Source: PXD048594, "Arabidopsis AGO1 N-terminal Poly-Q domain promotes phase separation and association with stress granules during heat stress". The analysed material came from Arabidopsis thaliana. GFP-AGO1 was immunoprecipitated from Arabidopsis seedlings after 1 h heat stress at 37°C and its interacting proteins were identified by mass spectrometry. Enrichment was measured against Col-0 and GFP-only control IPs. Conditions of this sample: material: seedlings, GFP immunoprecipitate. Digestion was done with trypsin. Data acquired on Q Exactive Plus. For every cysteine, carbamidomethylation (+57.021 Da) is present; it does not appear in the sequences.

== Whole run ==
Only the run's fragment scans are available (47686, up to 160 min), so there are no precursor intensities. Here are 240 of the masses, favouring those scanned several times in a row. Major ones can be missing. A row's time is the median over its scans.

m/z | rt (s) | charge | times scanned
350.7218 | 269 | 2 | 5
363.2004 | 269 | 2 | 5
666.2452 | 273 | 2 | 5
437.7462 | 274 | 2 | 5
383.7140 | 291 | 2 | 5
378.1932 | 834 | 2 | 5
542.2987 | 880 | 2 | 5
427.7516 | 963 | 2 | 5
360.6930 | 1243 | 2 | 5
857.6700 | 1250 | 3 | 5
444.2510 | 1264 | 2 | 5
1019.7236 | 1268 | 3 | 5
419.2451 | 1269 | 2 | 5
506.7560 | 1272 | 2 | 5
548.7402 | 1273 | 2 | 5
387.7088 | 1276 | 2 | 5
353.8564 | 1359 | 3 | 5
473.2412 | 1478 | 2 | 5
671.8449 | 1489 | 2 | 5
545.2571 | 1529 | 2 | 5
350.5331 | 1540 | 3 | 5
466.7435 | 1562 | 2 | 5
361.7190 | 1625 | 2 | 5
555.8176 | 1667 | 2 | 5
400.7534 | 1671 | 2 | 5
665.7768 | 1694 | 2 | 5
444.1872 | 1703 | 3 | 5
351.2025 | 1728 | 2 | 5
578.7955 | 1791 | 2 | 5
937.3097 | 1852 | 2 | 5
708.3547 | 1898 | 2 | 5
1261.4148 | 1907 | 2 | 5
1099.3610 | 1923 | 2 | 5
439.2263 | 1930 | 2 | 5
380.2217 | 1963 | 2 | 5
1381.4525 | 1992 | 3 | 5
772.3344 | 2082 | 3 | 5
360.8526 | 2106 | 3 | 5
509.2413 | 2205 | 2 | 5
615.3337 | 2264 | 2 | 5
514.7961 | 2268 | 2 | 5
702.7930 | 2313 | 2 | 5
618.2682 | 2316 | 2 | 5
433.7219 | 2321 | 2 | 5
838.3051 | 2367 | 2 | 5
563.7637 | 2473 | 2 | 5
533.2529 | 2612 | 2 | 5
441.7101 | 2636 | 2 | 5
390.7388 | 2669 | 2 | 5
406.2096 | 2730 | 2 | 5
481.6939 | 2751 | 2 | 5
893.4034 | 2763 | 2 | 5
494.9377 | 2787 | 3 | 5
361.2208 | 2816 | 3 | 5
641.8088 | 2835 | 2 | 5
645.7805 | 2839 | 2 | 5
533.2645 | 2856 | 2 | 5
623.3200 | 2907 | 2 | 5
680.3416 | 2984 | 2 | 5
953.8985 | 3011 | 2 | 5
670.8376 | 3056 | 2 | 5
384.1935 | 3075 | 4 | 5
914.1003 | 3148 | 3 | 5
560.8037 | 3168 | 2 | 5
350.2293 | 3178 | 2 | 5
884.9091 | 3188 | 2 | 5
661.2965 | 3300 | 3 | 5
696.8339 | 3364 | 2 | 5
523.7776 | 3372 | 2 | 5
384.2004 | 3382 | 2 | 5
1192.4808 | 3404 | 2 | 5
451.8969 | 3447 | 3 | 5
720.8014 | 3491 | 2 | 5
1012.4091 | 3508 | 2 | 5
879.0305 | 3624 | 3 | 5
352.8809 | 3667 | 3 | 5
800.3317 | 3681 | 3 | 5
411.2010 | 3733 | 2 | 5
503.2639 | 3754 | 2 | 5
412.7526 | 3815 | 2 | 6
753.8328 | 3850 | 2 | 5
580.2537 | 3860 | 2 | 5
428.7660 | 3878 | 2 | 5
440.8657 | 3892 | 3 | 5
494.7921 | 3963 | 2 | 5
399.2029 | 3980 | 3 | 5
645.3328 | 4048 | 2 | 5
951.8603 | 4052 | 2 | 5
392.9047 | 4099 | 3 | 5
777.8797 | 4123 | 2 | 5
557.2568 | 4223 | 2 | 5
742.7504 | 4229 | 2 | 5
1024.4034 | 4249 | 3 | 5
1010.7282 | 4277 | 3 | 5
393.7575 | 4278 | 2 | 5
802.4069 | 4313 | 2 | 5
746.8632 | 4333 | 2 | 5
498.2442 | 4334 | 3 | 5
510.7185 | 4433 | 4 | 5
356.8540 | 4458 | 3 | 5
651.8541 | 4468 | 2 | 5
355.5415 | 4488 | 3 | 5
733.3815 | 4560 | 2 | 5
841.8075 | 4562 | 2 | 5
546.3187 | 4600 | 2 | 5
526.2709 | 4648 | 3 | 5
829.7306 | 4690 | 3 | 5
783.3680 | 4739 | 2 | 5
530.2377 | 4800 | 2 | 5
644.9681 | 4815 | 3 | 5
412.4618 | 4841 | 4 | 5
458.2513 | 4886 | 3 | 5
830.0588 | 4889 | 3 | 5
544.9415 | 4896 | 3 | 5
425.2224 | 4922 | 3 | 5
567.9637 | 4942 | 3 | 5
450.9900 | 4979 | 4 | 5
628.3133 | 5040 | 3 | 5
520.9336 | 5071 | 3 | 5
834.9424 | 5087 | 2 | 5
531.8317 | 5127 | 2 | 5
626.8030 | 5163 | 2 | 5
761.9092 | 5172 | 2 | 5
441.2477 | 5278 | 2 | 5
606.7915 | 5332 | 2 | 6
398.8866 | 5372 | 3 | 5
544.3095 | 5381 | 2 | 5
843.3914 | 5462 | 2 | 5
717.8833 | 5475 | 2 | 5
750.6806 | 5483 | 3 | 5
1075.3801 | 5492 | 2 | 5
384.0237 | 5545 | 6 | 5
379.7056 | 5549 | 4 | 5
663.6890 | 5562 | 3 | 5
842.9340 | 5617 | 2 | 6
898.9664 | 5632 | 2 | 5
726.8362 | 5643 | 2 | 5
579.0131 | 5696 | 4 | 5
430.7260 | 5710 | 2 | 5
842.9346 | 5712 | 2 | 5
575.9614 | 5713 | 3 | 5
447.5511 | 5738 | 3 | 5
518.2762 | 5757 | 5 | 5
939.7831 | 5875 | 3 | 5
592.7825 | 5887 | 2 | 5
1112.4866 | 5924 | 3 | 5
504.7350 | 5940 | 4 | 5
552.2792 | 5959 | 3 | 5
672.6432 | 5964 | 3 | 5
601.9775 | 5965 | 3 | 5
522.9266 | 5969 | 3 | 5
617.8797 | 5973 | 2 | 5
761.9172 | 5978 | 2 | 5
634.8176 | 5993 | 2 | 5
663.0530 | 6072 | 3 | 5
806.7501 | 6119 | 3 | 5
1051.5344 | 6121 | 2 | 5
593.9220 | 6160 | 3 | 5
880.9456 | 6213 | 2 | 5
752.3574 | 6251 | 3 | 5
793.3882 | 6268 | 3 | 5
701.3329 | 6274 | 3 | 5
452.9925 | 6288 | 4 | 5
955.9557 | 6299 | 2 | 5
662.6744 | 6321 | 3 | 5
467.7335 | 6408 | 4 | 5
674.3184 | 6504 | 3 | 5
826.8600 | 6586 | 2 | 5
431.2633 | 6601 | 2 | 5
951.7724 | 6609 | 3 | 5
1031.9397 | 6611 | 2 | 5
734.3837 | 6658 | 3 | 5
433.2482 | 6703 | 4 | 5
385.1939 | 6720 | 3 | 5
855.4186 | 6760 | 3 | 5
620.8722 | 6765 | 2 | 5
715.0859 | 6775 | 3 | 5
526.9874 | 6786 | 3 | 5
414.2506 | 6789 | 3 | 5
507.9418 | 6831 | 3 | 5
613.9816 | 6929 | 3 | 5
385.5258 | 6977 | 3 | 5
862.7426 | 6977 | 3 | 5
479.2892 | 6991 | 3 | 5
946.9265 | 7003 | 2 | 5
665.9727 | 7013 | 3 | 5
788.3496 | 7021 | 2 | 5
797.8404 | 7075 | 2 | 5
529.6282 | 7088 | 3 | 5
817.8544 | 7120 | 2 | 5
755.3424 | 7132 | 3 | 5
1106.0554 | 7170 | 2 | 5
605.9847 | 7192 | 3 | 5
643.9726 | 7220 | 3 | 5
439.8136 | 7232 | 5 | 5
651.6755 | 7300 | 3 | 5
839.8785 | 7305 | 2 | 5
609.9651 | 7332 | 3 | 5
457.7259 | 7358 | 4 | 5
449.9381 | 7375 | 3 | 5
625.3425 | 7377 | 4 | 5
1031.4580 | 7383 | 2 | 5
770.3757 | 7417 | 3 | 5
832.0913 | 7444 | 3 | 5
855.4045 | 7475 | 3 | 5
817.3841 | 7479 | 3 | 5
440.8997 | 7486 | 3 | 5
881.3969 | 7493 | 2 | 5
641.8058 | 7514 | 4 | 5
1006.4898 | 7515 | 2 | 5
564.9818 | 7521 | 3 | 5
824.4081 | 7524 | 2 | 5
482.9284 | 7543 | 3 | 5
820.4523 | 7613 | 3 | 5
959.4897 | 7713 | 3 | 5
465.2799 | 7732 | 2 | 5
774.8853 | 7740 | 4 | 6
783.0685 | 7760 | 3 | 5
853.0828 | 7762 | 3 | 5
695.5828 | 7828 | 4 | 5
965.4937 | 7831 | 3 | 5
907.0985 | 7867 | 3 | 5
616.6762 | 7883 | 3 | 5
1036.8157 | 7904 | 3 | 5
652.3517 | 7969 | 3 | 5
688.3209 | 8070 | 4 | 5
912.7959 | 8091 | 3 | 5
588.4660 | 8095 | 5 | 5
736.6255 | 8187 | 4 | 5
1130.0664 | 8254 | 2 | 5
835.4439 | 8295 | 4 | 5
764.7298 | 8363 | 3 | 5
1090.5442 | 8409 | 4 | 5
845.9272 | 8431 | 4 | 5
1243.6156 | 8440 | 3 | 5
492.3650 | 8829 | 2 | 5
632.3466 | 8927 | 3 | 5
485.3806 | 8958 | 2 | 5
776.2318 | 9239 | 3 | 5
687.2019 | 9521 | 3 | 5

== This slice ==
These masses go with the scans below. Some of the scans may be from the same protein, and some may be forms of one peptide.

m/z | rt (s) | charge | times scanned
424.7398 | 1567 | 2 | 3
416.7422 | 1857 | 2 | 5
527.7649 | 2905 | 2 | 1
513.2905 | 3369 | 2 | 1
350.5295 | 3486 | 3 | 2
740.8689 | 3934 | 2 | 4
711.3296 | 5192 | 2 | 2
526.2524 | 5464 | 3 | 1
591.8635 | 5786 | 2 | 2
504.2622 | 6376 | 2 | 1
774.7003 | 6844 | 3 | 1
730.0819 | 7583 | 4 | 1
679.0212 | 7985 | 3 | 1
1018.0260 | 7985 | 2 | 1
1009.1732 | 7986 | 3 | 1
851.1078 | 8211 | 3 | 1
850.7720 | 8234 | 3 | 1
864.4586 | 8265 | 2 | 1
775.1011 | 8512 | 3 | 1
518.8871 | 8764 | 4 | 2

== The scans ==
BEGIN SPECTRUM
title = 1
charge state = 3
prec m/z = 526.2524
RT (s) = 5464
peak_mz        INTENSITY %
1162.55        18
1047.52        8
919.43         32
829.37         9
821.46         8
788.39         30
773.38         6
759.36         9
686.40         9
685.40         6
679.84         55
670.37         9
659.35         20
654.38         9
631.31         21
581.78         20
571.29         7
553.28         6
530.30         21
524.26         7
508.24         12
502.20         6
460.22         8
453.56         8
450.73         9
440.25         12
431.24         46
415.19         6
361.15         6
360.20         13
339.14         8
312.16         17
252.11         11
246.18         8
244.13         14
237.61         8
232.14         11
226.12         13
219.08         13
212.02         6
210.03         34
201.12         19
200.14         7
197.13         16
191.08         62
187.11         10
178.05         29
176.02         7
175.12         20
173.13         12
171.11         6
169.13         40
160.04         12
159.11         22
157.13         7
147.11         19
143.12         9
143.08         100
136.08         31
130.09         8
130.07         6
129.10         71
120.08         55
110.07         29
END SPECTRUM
First choice: SMPVDKMEEVAQGR (very strong, 99%)
Source protein: Serine protease SPPA, chloroplastic (SPPA, Q9C9C0)
Fragment matches: y1 at 175.12, a2 at 191.08, b2 at 219.08, y2 at 232.14, PVD internal at 312.16, y3 at 360.20, y4 at 431.24, PVDK internal at 440.25, y12 3+ at 453.56, y8 2+ at 460.22, y9 2+ at 524.26, y5 at 530.30, PVDKM internal at 571.29, y10 2+ at 581.78, y11 2+ at 631.31, y6 at 659.35, y12 2+ at 679.84, y7 at 788.39, y8 at 919.43, y9 at 1047.52, y10 at 1162.55

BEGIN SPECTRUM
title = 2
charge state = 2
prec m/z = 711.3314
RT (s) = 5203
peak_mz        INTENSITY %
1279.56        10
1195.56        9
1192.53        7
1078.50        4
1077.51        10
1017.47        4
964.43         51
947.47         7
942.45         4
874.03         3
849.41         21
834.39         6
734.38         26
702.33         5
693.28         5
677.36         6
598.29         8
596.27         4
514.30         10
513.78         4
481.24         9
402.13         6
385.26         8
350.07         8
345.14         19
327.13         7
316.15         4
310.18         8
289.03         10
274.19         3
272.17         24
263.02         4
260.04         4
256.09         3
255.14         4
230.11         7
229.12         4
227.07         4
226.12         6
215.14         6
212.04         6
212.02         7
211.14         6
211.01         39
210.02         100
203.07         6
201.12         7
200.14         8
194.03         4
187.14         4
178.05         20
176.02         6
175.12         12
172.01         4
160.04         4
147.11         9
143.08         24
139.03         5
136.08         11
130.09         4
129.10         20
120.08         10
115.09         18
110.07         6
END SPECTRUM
First choice: AASDIDDGYELPR (very strong, 99%)
Source protein: hypothetical protein (AT9943_LOCUS5114, A0A7G2E5D7)
Fragment matches: a2 at 115.09, Imm-Y at 136.08, b2 at 143.08, y1 at 175.12, DI-CO internal at 201.12, SD internal at 203.07, LP internal at 211.14, DI internal at 229.12, b3 at 230.11, y2-NH3 at 255.14, y2 at 272.17, SDI internal at 316.15, b4-H2O at 327.13, b4 at 345.14, y3 at 385.26, y4 at 514.30, y5 at 677.36, prec-H2O 2+ at 702.33, y6 at 734.38, y7 at 849.41, y8 at 964.43, y9 at 1077.51, y11 at 1279.56

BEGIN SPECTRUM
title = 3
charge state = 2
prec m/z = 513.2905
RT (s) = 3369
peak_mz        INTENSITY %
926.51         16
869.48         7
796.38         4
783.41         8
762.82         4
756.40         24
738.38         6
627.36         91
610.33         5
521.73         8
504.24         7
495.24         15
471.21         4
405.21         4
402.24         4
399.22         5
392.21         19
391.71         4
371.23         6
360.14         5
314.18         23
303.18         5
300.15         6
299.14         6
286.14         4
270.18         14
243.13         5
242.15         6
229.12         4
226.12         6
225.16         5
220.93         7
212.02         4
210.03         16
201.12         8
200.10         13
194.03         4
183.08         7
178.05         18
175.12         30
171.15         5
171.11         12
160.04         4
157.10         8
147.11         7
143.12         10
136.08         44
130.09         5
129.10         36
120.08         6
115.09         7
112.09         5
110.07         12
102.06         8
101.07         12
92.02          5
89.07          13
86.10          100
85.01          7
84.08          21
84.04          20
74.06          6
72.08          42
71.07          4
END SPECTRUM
First choice: VGIEPQVQR (very strong, 99%)
Source protein: Serine protease SPPA, chloroplastic (SPPA, Q9C9C0)
Fragment matches: Imm-V at 72.08, Imm-E-H2O at 84.04, Imm-L/I at 86.10, Imm-Q at 101.07, Imm-E at 102.06, Imm-R-NH3 at 112.09, a2 at 129.10, GI-CO internal at 143.12, b2 at 157.10, GI internal at 171.11, y1 at 175.12, PQ internal at 226.12, IE internal at 243.13, b3 at 270.18, GIE internal at 300.15, y2 at 303.18, y5 2+ at 314.18, a4 at 371.23, b4 at 399.22, y3 at 402.24, y5-NH3 at 610.33, y5 at 627.36, y6-H2O at 738.38, y6 at 756.40, y7 at 869.48, y8 at 926.51

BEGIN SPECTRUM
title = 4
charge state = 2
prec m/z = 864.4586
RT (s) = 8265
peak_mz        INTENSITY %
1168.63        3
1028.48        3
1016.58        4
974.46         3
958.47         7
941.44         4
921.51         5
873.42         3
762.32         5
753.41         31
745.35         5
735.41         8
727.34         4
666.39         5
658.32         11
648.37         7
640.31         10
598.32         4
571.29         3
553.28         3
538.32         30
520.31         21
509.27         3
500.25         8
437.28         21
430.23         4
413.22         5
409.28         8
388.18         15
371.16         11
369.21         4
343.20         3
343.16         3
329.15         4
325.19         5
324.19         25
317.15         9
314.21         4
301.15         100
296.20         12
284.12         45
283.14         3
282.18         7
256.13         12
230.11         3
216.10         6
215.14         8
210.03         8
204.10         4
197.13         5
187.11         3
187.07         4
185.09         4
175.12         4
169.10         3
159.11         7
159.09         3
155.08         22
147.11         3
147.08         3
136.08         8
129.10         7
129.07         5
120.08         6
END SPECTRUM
First choice: QIVLTQSPAIMSASPGQ (strong, 90%)
Fragment matches: y1-H2O at 129.07, y1 at 147.08, PG internal at 155.08, PA internal at 169.10, SP internal at 185.09, y2-NH3 at 187.07, LT-H2O internal at 197.13, y2 at 204.10, LT internal at 215.14, QS internal at 216.10, TQ internal at 230.11, SPA internal at 256.13, PAI internal at 282.18, y3-H2O at 283.14, y3-NH3 at 284.12, VLT-H2O internal at 296.20, y3 at 301.15, VLT internal at 314.21, TQS internal at 317.15, b3-NH3 at 324.19, LTQ-H2O internal at 325.19, SASP internal at 343.16, LTQ internal at 343.20, SPAI internal at 369.21, y4-NH3 at 371.16, y4 at 388.18, PAIM internal at 413.22, LTQS internal at 430.23, b4-NH3 at 437.28, PAIMS internal at 500.25, b5-NH3 at 538.32, PAIMSA internal at 571.29, b6-NH3 at 666.39, b7-NH3 at 753.41, b9-NH3 at 921.51, y10-NH3 at 941.44, y10 at 958.47, y11-NH3 at 1028.48

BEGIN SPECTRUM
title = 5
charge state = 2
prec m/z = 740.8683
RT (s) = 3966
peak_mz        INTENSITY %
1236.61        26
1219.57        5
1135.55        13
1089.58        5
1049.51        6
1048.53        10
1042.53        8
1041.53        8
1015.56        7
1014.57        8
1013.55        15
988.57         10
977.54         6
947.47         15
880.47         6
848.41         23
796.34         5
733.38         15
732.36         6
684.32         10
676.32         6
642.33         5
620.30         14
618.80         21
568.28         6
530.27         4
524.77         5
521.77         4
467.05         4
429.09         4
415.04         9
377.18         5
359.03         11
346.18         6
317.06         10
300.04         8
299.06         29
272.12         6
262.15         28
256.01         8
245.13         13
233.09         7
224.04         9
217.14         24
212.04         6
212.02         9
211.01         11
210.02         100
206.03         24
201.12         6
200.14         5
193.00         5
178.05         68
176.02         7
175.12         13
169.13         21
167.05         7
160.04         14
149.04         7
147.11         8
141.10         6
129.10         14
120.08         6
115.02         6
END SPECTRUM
First choice: IMTSTVDIKDDSR (very strong, 99%)
Source protein: Alba DNA/RNA-binding protein (IRP5, Q9LP53)
Fragment matches: y1 at 175.12, a2 at 217.14, b2 at 245.13, y2 at 262.15, b3 at 346.18, y3 at 377.18, y9 2+ at 524.77, y10 2+ at 568.28, y11 2+ at 618.80, y5 at 620.30, y12 2+ at 684.32, prec-NH3 2+ at 732.36, y6 at 733.38, y7 at 848.41, y8 at 947.47, y9 at 1048.53, y10 at 1135.55, b11 at 1219.57, y11 at 1236.61

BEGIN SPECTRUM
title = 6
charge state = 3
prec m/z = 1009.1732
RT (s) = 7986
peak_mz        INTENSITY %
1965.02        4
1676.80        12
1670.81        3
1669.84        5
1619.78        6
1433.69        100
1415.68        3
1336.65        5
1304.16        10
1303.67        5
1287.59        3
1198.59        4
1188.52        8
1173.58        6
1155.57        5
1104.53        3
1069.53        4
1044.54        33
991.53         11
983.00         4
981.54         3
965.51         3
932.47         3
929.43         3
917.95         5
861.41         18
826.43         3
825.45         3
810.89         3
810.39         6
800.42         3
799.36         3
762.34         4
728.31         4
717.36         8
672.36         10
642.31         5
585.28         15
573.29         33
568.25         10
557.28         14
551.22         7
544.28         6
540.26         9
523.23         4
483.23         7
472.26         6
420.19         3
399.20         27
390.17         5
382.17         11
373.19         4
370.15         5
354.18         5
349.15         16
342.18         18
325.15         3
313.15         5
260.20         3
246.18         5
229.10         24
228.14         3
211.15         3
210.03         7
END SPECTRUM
First choice: ANYAPISTNEPVVSVDWLHSNLGDADIK (strong, 90%)
Source protein: Thiosulfate/3-mercaptopyruvate sulfurtransferase 2 (STR2, Q24JL3)
Fragment matches: y2 at 260.20, b3 at 349.15, b4 at 420.19, b7 at 717.36, y9 at 932.47, y18 2+ at 983.00, y10 at 1069.53, y22 2+ at 1198.59, y24 2+ at 1303.67, y24 2+ 13C at 1304.16, y15 at 1669.84, y18 at 1965.02
Likely also present: NNLGWPYEPFQVPDDVK, 2+, precursor 1009.49. Ions: y2 at 246.18, b3 at 342.18, b4 at 399.20, y5 at 573.29, b5 at 585.28, y6 at 672.36, y7 at 800.42, y9 at 1044.54, y10 at 1173.58, y11 at 1336.65, y12 at 1433.69, y13 at 1619.78, y14 at 1676.80

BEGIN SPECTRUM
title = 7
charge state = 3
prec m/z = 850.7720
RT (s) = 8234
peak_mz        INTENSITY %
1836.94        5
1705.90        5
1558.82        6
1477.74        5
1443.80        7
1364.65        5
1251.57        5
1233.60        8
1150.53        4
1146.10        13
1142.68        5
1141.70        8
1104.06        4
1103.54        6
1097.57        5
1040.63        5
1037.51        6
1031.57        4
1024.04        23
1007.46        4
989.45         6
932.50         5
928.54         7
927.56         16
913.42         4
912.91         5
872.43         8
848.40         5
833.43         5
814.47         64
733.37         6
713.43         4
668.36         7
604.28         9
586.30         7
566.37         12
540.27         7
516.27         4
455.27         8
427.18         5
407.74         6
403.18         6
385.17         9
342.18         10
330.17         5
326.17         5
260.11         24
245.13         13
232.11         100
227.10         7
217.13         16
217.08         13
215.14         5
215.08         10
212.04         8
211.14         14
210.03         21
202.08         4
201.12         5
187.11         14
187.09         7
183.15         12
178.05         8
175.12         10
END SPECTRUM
First choice: CVPFPLMFDSSQTLLPAEELKK (very strong, 99%)
Source protein: Thiosulfate/3-mercaptopyruvate sulfurtransferase 2 (STR2, Q24JL3)
Fragment matches: PL-CO internal at 183.15, PL internal at 211.14, TL internal at 215.14, PF-CO internal at 217.13, a2 at 232.11, PF internal at 245.13, b2 at 260.11, PLM internal at 342.18, y7 2+ at 407.74, PAEE internal at 427.18, y8-H2O 2+ at 455.27, PAEEL internal at 540.27, PFPLM internal at 586.30, PLMFD internal at 604.28, PAEELK internal at 668.36, PFPLMF internal at 733.37, y7 at 814.47, y8 at 927.56, y18 2+ at 1024.04, y9 at 1040.63, y19 2+ at 1097.57, y20 2+ at 1146.10, y13 at 1443.80, y14 at 1558.82, y15 at 1705.90, y16 at 1836.94

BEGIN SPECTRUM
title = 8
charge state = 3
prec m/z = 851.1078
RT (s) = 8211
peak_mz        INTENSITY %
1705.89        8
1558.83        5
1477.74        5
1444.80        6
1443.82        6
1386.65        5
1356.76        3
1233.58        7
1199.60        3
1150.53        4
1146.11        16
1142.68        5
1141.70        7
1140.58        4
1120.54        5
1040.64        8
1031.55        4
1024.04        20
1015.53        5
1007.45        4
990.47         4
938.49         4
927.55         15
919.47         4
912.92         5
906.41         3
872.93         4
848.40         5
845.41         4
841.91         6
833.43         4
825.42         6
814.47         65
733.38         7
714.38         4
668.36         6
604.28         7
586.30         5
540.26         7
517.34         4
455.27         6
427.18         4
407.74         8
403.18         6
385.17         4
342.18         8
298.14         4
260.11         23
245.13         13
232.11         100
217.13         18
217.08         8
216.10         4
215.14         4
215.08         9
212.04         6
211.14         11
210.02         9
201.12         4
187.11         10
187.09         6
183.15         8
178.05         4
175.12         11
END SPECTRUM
First choice: CVPFPLMFDSSQTLLPAEELKK at M+1 (very strong, 99%)
Source protein: Thiosulfate/3-mercaptopyruvate sulfurtransferase 2 (STR2, Q24JL3)
Fragment matches: PL-CO internal at 183.15, PL internal at 211.14, TL internal at 215.14, SQ internal at 216.10, PF-CO internal at 217.13, a2 at 232.11, PF internal at 245.13, b2 at 260.11, PAE internal at 298.14, PFP internal at 342.18, y7 2+ at 407.74, PAEE internal at 427.18, PFPL internal at 455.27, y4 at 517.34, PAEEL internal at 540.26, PFPLM internal at 586.30, PLMFD internal at 604.28, PFPLMF internal at 733.38, y7 at 814.47, b7 at 845.41, y8 at 927.55, y18-NH3 2+ at 1015.53, y18 2+ at 1024.04, y9 at 1040.64, y10 at 1141.70, y20 2+ at 1146.11, y12 at 1356.76, y13 at 1443.82, y14 at 1558.83, y15 at 1705.89

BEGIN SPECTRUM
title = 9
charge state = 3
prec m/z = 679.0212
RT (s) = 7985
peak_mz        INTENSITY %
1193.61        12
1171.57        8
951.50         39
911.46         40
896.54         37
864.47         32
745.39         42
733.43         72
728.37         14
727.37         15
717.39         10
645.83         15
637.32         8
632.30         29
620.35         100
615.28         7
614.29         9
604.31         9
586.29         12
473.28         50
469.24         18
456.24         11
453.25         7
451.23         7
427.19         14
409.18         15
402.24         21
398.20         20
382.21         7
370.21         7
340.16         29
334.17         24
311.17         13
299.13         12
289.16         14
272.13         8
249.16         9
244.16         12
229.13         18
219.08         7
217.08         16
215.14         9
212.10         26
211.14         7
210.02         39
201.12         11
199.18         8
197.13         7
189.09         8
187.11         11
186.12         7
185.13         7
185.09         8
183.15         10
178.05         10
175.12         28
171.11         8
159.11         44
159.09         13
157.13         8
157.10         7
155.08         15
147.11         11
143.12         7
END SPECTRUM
First choice: SPNVAYLPGGQSMLFALNR (very strong, 99%)
Source protein: Prohibitin-3, mitochondrial (PHB3, O04331)
Fragment matches: VA-CO internal at 143.12, PG internal at 155.08, a2 at 157.10, AL-CO internal at 157.13, VA internal at 171.11, y1 at 175.12, LP-CO internal at 183.15, b2 at 185.09, AL internal at 185.13, LP internal at 211.14, PN internal at 212.10, SM internal at 219.08, y2-NH3 at 272.13, y2 at 289.16, b3 at 299.13, PNV internal at 311.17, VAY internal at 334.17, PGGQ internal at 340.16, a4 at 370.21, PNVA internal at 382.21, b4 at 398.20, y3 at 402.24, PGGQS internal at 427.19, b5-H2O at 451.23, b5 at 469.24, y4 at 473.28, a6 at 604.31, b6-H2O at 614.29, y5 at 620.35, b6 at 632.30, y12-NH3 2+ at 637.32, y12 2+ at 645.83, a7 at 717.39, b7-H2O at 727.37, b7-NH3 at 728.37, y6 at 733.43, b7 at 745.39, y7 at 864.47, y8 at 951.50, b12 at 1171.57, y11 at 1193.61

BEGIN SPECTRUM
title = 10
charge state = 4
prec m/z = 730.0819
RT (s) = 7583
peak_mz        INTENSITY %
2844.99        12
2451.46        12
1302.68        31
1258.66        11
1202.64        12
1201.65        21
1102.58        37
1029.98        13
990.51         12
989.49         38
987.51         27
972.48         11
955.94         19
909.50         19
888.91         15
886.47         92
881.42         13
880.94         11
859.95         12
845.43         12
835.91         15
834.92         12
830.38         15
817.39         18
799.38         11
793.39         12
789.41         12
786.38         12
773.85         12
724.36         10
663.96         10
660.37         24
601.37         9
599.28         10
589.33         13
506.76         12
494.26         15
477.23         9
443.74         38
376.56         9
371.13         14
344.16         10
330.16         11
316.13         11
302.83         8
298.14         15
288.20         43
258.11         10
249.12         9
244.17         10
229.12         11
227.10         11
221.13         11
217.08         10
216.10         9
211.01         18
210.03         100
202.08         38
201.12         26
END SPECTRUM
First choice: unknown

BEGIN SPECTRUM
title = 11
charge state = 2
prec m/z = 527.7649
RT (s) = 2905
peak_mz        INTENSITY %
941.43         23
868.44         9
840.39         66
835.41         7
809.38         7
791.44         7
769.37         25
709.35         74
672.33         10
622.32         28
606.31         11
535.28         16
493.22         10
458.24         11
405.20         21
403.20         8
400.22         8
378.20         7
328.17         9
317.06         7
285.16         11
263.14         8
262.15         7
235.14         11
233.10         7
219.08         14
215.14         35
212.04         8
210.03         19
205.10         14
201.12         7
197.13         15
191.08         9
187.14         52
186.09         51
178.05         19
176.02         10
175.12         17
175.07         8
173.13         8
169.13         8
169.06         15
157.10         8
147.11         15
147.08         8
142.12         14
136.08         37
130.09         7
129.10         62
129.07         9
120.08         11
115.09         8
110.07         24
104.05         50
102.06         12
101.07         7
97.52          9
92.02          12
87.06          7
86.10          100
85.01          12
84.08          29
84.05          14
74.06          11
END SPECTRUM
First choice: LTMSSSSVSR (very strong, 99%)
Source protein: Probable transcription factor At3g04930 (At3g04930, Q9CAV7)
Fragment matches: Imm-T at 74.06, Imm-L/I at 86.10, Imm-M at 104.05, SS-CO internal at 147.08, SS internal at 175.07, y1 at 175.12, a2 at 187.14, MS-CO internal at 191.08, b2-H2O at 197.13, TM-CO internal at 205.10, b2 at 215.14, MS internal at 219.08, TM internal at 233.10, y2 at 262.15, b3-H2O at 328.17, y5 at 535.28, y6 at 622.32, y7 at 709.35, y8 at 840.39, y9 at 941.43

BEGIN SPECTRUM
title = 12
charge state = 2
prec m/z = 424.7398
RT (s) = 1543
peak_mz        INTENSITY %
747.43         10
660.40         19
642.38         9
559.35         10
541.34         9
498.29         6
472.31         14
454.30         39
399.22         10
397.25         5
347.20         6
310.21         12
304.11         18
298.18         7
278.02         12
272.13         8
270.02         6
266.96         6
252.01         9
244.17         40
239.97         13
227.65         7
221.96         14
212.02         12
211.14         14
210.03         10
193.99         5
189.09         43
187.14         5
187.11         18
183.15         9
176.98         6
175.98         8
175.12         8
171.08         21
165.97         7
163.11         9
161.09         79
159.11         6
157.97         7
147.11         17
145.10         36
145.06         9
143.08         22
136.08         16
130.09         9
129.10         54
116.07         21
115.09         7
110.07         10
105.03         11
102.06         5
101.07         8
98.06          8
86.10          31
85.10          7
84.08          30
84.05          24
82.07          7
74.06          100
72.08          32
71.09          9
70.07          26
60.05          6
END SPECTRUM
First choice: TSTSP[Oxidation]IVK (moderate, 70%)
Fragment matches: Imm-S at 60.05, Imm-P at 70.07, Imm-V at 72.08, a1 at 74.06, Imm-K-NH3 at 84.08, Imm-L/I at 86.10, y1-H2O at 129.10, y1-NH3 at 130.09, y1 at 147.11, a2 at 161.09, b2-H2O at 171.08, b2 at 189.09, b3-H2O at 272.13, y4-H2O at 454.30, y4 at 472.31, y5-H2O at 541.34, y5 at 559.35, y6-H2O at 642.38, y6 at 660.40, y7 at 747.43

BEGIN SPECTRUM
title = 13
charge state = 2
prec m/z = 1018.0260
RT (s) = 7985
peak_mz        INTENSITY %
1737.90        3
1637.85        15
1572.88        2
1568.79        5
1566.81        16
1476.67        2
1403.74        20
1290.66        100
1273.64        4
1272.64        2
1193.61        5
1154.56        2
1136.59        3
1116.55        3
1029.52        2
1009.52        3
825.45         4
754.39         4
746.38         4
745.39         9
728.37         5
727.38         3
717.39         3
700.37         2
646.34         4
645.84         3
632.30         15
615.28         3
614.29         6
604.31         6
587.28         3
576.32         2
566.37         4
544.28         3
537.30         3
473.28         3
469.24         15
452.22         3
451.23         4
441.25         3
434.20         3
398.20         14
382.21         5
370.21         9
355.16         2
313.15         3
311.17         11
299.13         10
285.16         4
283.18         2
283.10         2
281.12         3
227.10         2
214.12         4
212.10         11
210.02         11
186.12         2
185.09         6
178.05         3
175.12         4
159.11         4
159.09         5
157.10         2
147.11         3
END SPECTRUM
Same neutral mass as scan 9, at another charge and at about the same time. The peaks in common include that scan's b4, b5, b6, b7, y1, y4, y11 and y12 2+.
First choice: SPNVAYLPGGQSMLFALNR (very strong, 99%)
Source protein: Prohibitin-3, mitochondrial (PHB3, O04331)
Fragment matches: a2 at 157.10, y1 at 175.12, b2 at 185.09, NV-CO internal at 186.12, PN internal at 212.10, NV internal at 214.12, b3-H2O at 281.12, NVA internal at 285.16, b3 at 299.13, PNV internal at 311.17, a4 at 370.21, PNVA internal at 382.21, b4 at 398.20, a5 at 441.25, b5-H2O at 451.23, b5-NH3 at 452.22, b5 at 469.24, y4 at 473.28, a6 at 604.31, b6-H2O at 614.29, b6-NH3 at 615.28, b6 at 632.30, y12 2+ at 645.84, y12 2+ 13C at 646.34, a7 at 717.39, b7-H2O at 727.38, b7 at 745.39, prec-NH3 2+ at 1009.52, y10 at 1136.59, y11 at 1193.61, y12-NH3 at 1273.64, y12 at 1290.66, y13 at 1403.74, y14 at 1566.81, y15 at 1637.85

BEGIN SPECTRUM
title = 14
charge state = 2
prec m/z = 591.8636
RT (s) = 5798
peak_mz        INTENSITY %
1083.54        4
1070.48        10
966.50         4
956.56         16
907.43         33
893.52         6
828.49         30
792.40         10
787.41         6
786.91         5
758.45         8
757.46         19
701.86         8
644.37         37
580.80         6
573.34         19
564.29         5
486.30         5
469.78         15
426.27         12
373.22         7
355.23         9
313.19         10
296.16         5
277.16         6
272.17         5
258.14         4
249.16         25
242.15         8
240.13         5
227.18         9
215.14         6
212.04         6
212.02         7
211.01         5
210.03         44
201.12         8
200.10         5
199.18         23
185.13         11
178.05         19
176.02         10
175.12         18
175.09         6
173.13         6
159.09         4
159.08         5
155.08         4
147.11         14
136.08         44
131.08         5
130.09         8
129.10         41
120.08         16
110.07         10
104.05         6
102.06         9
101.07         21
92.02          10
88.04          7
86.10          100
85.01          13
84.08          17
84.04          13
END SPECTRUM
First choice: ILQAIASLPTR (very strong, 99%)
Source protein: hypothetical protein (AT9943_LOCUS5114, A0A7G2E5D7)
Fragment matches: Imm-Q-NH3 at 84.04, Imm-L/I at 86.10, Imm-Q at 101.07, y1 at 175.12, a2 at 199.18, b2 at 227.18, LQA internal at 313.19, b3 at 355.23, y3 at 373.22, b4 at 426.27, y9-H2O 2+ at 469.78, y4 at 486.30, y5 at 573.34, y6 at 644.37, y7 at 757.46, y8 at 828.49, y9 at 956.56
Likely also present: LYDDLNAGFR, 2+, precursor 592.29. Ions: b2 at 277.16, y5 at 564.29, y7 at 792.40, y8 at 907.43, y9 at 1070.48

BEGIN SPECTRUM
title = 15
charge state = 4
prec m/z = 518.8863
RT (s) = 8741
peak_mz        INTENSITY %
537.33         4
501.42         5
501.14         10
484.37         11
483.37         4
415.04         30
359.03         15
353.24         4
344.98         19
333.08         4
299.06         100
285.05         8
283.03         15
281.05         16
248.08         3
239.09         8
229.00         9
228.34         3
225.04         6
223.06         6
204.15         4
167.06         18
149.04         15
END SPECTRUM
First choice: unknown

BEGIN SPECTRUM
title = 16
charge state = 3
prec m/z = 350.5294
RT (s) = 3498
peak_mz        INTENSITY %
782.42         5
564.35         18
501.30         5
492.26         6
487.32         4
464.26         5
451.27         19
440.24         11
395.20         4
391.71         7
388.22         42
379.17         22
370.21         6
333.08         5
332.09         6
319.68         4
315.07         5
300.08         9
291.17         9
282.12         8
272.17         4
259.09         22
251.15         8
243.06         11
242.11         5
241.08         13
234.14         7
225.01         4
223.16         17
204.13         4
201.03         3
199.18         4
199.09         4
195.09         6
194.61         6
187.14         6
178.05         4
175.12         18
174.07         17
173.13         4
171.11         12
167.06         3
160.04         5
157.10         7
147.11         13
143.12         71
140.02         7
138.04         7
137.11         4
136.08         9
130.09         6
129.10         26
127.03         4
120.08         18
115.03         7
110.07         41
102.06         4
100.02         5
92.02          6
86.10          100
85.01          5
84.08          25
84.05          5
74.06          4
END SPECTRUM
First choice: GLPSGHIPGSK (very strong, 99%)
Source protein: Thiosulfate/3-mercaptopyruvate sulfurtransferase 2 (STR2, Q24JL3)
Fragment matches: y1 2+ at 74.06, Imm-K-NH3 at 84.08, Imm-L/I at 86.10, Imm-H at 110.07, y1-H2O at 129.10, y1-NH3 at 130.09, a2 at 143.12, y1 at 147.11, b2 at 171.11, y4 2+ at 194.61, GH internal at 195.09, HI-CO internal at 223.16, y2 at 234.14, PSG internal at 242.11, HI internal at 251.15, SGH internal at 282.12, y3 at 291.17, y6 2+ at 319.68, y4-H2O at 370.21, PSGH internal at 379.17, y4 at 388.22, y8 2+ at 391.71, SGHI internal at 395.20, y9 2+ at 440.24, PSGHI internal at 492.26, y5 at 501.30, y8 at 782.42

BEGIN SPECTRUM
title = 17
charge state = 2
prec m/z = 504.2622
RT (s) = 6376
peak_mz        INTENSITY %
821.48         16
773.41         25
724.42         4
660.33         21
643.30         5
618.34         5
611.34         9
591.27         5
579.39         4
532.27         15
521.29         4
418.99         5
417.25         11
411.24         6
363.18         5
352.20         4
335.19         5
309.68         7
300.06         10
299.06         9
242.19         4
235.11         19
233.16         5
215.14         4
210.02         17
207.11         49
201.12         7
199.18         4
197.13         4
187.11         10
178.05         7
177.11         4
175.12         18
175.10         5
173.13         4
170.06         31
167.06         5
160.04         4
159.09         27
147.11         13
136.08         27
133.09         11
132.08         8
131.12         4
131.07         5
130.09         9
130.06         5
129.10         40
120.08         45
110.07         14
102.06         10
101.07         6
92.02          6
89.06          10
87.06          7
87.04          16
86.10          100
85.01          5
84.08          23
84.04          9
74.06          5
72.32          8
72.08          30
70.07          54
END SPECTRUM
First choice: SFIQDLER (strong, 90%); alternatively SFLQDLER (very weak, 10%)
Source protein: Alpha,alpha-trehalose-phosphate synthase [UDP-forming] 5 (TPS5, O23617) (or a close relative)
Fragment matches (first sequence): Imm-E-H2O at 84.04, Imm-L/I at 86.10, Imm-Q at 101.07, Imm-E at 102.06, Imm-F at 120.08, y1 at 175.12, a2 at 207.11, b2 at 235.11, y3 at 417.25, y4 at 532.27, b5 at 591.27, y5-NH3 at 643.30, y5 at 660.33, y6 at 773.41

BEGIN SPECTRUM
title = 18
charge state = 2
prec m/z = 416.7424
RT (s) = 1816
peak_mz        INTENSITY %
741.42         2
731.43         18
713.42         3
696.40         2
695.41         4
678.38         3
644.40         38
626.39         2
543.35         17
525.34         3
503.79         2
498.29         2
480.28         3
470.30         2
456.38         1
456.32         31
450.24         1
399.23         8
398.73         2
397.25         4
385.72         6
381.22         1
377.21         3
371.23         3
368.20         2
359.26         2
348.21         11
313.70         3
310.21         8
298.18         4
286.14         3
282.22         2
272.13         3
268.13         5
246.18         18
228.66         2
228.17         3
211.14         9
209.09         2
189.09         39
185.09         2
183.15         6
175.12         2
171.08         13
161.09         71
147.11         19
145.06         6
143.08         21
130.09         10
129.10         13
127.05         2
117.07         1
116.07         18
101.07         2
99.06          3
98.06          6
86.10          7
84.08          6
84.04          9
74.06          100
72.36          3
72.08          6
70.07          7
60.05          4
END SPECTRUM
First choice: TSTSPIVK (very strong, 99%)
Fragment matches: Imm-S at 60.05, Imm-P at 70.07, Imm-V at 72.08, a1 at 74.06, Imm-K-NH3 at 84.08, Imm-L/I at 86.10, y1-H2O at 129.10, y1-NH3 at 130.09, y1 at 147.11, a2 at 161.09, b2-H2O at 171.08, PI-CO internal at 183.15, SP internal at 185.09, b2 at 189.09, PI internal at 211.14, y2-H2O at 228.17, y4 2+ at 228.66, y2 at 246.18, TSP-H2O internal at 268.13, b3-H2O at 272.13, TSP internal at 286.14, SPI internal at 298.18, PIV internal at 310.21, y6-H2O 2+ at 313.70, y3 at 359.26, SPIV internal at 397.25, TSPI internal at 399.23, y4 at 456.32, y5-H2O at 525.34, y5 at 543.35, y6-H2O at 626.39, y6 at 644.40, y7-H2O at 713.42, y7 at 731.43

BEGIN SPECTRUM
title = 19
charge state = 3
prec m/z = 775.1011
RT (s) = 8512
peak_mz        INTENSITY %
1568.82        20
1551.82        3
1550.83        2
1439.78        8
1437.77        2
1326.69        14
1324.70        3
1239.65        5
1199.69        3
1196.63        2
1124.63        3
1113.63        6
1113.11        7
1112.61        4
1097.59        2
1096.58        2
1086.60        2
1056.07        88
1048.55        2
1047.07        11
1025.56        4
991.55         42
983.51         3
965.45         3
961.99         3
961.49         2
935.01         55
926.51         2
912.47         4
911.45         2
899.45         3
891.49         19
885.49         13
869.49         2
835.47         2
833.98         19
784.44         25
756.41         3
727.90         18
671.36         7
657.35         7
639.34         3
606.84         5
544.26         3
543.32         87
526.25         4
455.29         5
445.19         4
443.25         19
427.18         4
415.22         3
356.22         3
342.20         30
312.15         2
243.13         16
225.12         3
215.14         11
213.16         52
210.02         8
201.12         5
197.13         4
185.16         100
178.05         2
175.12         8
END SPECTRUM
First choice: VIELSDVILEVLDARDPLGTR (very strong, 99%)
Source protein: Guanine nucleotide-binding protein-like NSN1 (NSN1, Q9M8Z5)
Fragment matches: y1 at 175.12, a2 at 185.16, LS internal at 201.12, b2 at 213.16, IE-CO internal at 215.14, IE-H2O internal at 225.12, IE internal at 243.13, b3 at 342.20, IEL internal at 356.22, LSDV internal at 415.22, y8 2+ at 443.25, ELSD internal at 445.19, b4 at 455.29, y5 at 543.32, y11 2+ at 606.84, b6-H2O at 639.34, b6 at 657.35, y12 2+ at 671.36, y13 2+ at 727.90, b7 at 756.41, y14 2+ at 784.44, y15 2+ at 833.98, y8 at 885.49, y16 2+ at 891.49, y17 2+ at 935.01, y18 2+ at 991.55, y19-H2O 2+ at 1047.07, y19 2+ at 1056.07, y10-NH3 at 1096.58, y10-NH3 13C at 1097.59, y20 2+ at 1112.61, y20 2+ 13C at 1113.11, y13-NH3 at 1437.77

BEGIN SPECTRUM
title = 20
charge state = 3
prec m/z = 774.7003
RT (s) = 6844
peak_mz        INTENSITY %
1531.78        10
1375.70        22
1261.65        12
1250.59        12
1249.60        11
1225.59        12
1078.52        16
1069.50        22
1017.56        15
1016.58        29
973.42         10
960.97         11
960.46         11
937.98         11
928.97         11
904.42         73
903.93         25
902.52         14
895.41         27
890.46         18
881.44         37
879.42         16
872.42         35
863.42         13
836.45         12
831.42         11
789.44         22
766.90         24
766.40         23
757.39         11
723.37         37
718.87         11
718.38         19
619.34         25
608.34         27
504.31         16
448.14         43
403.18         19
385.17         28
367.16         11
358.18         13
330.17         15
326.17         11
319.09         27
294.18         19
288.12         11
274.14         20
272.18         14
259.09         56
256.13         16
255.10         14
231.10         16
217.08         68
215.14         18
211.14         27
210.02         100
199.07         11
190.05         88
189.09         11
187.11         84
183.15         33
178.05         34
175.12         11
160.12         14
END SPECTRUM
First choice: [Acetyl]-M[Oxidation]EEITEGVNNMNLAVDTQKK (very strong, 99%)
Source protein: Alba DNA/RNA-binding protein (IRP5, Q9LP53)
Fragment matches: b1 at 190.05, b2-CH4SO at 255.10, TEG internal at 288.12, b2 at 319.09, b3 at 448.14, y4 at 504.31, y5 at 619.34, y14-H2O 2+ at 757.39, y14 2+ at 766.40, y14 2+ 13C at 766.90, y7 at 789.44, y16-H2O 2+ at 872.42, y16 2+ at 881.44, y8 at 902.52, y17-H2O 2+ at 928.97, y17 2+ at 937.98, y9 at 1016.58, y11 at 1261.65, y12 at 1375.70, y14 at 1531.78

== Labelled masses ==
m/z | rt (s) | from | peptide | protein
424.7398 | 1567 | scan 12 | TSTSP[Oxidation]IVK (uncertain) | -
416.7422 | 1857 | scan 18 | TSTSPIVK | -
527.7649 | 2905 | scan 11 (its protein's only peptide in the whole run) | LTMSSSSVSR | At3g04930 (rests on one peptide)
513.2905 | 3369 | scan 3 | VGIEPQVQR | SPPA
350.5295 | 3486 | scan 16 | GLPSGHIPGSK | STR2
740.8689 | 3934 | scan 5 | IMTSTVDIKDDSR | IRP5
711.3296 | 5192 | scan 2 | AASDIDDGYELPR | hypothetical protein (A0A7G2E5D7)
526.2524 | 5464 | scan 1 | SMPVDKMEEVAQGR | SPPA
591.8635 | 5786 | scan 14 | ILQAIASLPTR | hypothetical protein (A0A7G2E5D7)
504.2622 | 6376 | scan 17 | SFIQDLER | TPS5 (or a close relative)
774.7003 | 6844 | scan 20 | [Acetyl]-M[Oxidation]EEITEGVNNMNLAVDTQKK | IRP5
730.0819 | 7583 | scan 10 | unknown | -
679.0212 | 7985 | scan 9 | SPNVAYLPGGQSMLFALNR | PHB3
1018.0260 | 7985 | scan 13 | SPNVAYLPGGQSMLFALNR | PHB3
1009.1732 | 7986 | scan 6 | ANYAPISTNEPVVSVDWLHSNLGDADIK | STR2
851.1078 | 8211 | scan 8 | CVPFPLMFDSSQTLLPAEELKK at M+1 | STR2
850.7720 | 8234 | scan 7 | CVPFPLMFDSSQTLLPAEELKK | STR2
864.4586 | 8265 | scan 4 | QIVLTQSPAIMSASPGQ | -
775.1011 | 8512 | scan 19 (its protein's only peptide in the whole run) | VIELSDVILEVLDARDPLGTR | NSN1 (rests on one peptide)
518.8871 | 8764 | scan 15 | unknown | -

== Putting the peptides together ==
- Scans 1 and 3: 2 peptides of Serine protease SPPA, chloroplastic (SPPA, Q9C9C0). These scans cover residues 248-256 and 550-563 of its 677 residues.
- Scans 2 and 14: 2 peptides of hypothetical protein (AT9943_LOCUS5114, A0A7G2E5D7). These scans cover residues 24-36 and 306-316 of its 557 residues.
- Scans 5 and 20: 2 peptides of Alba DNA/RNA-binding protein (IRP5, Q9LP53). These scans cover residues 1-20 and 79-91 of its 130 residues.
- Scans 6, 7, 8 and 16: 3 peptides of Thiosulfate/3-mercaptopyruvate sulfurtransferase 2 (STR2, Q24JL3). These scans cover residues 34-61 and 249-281 of its 342 residues.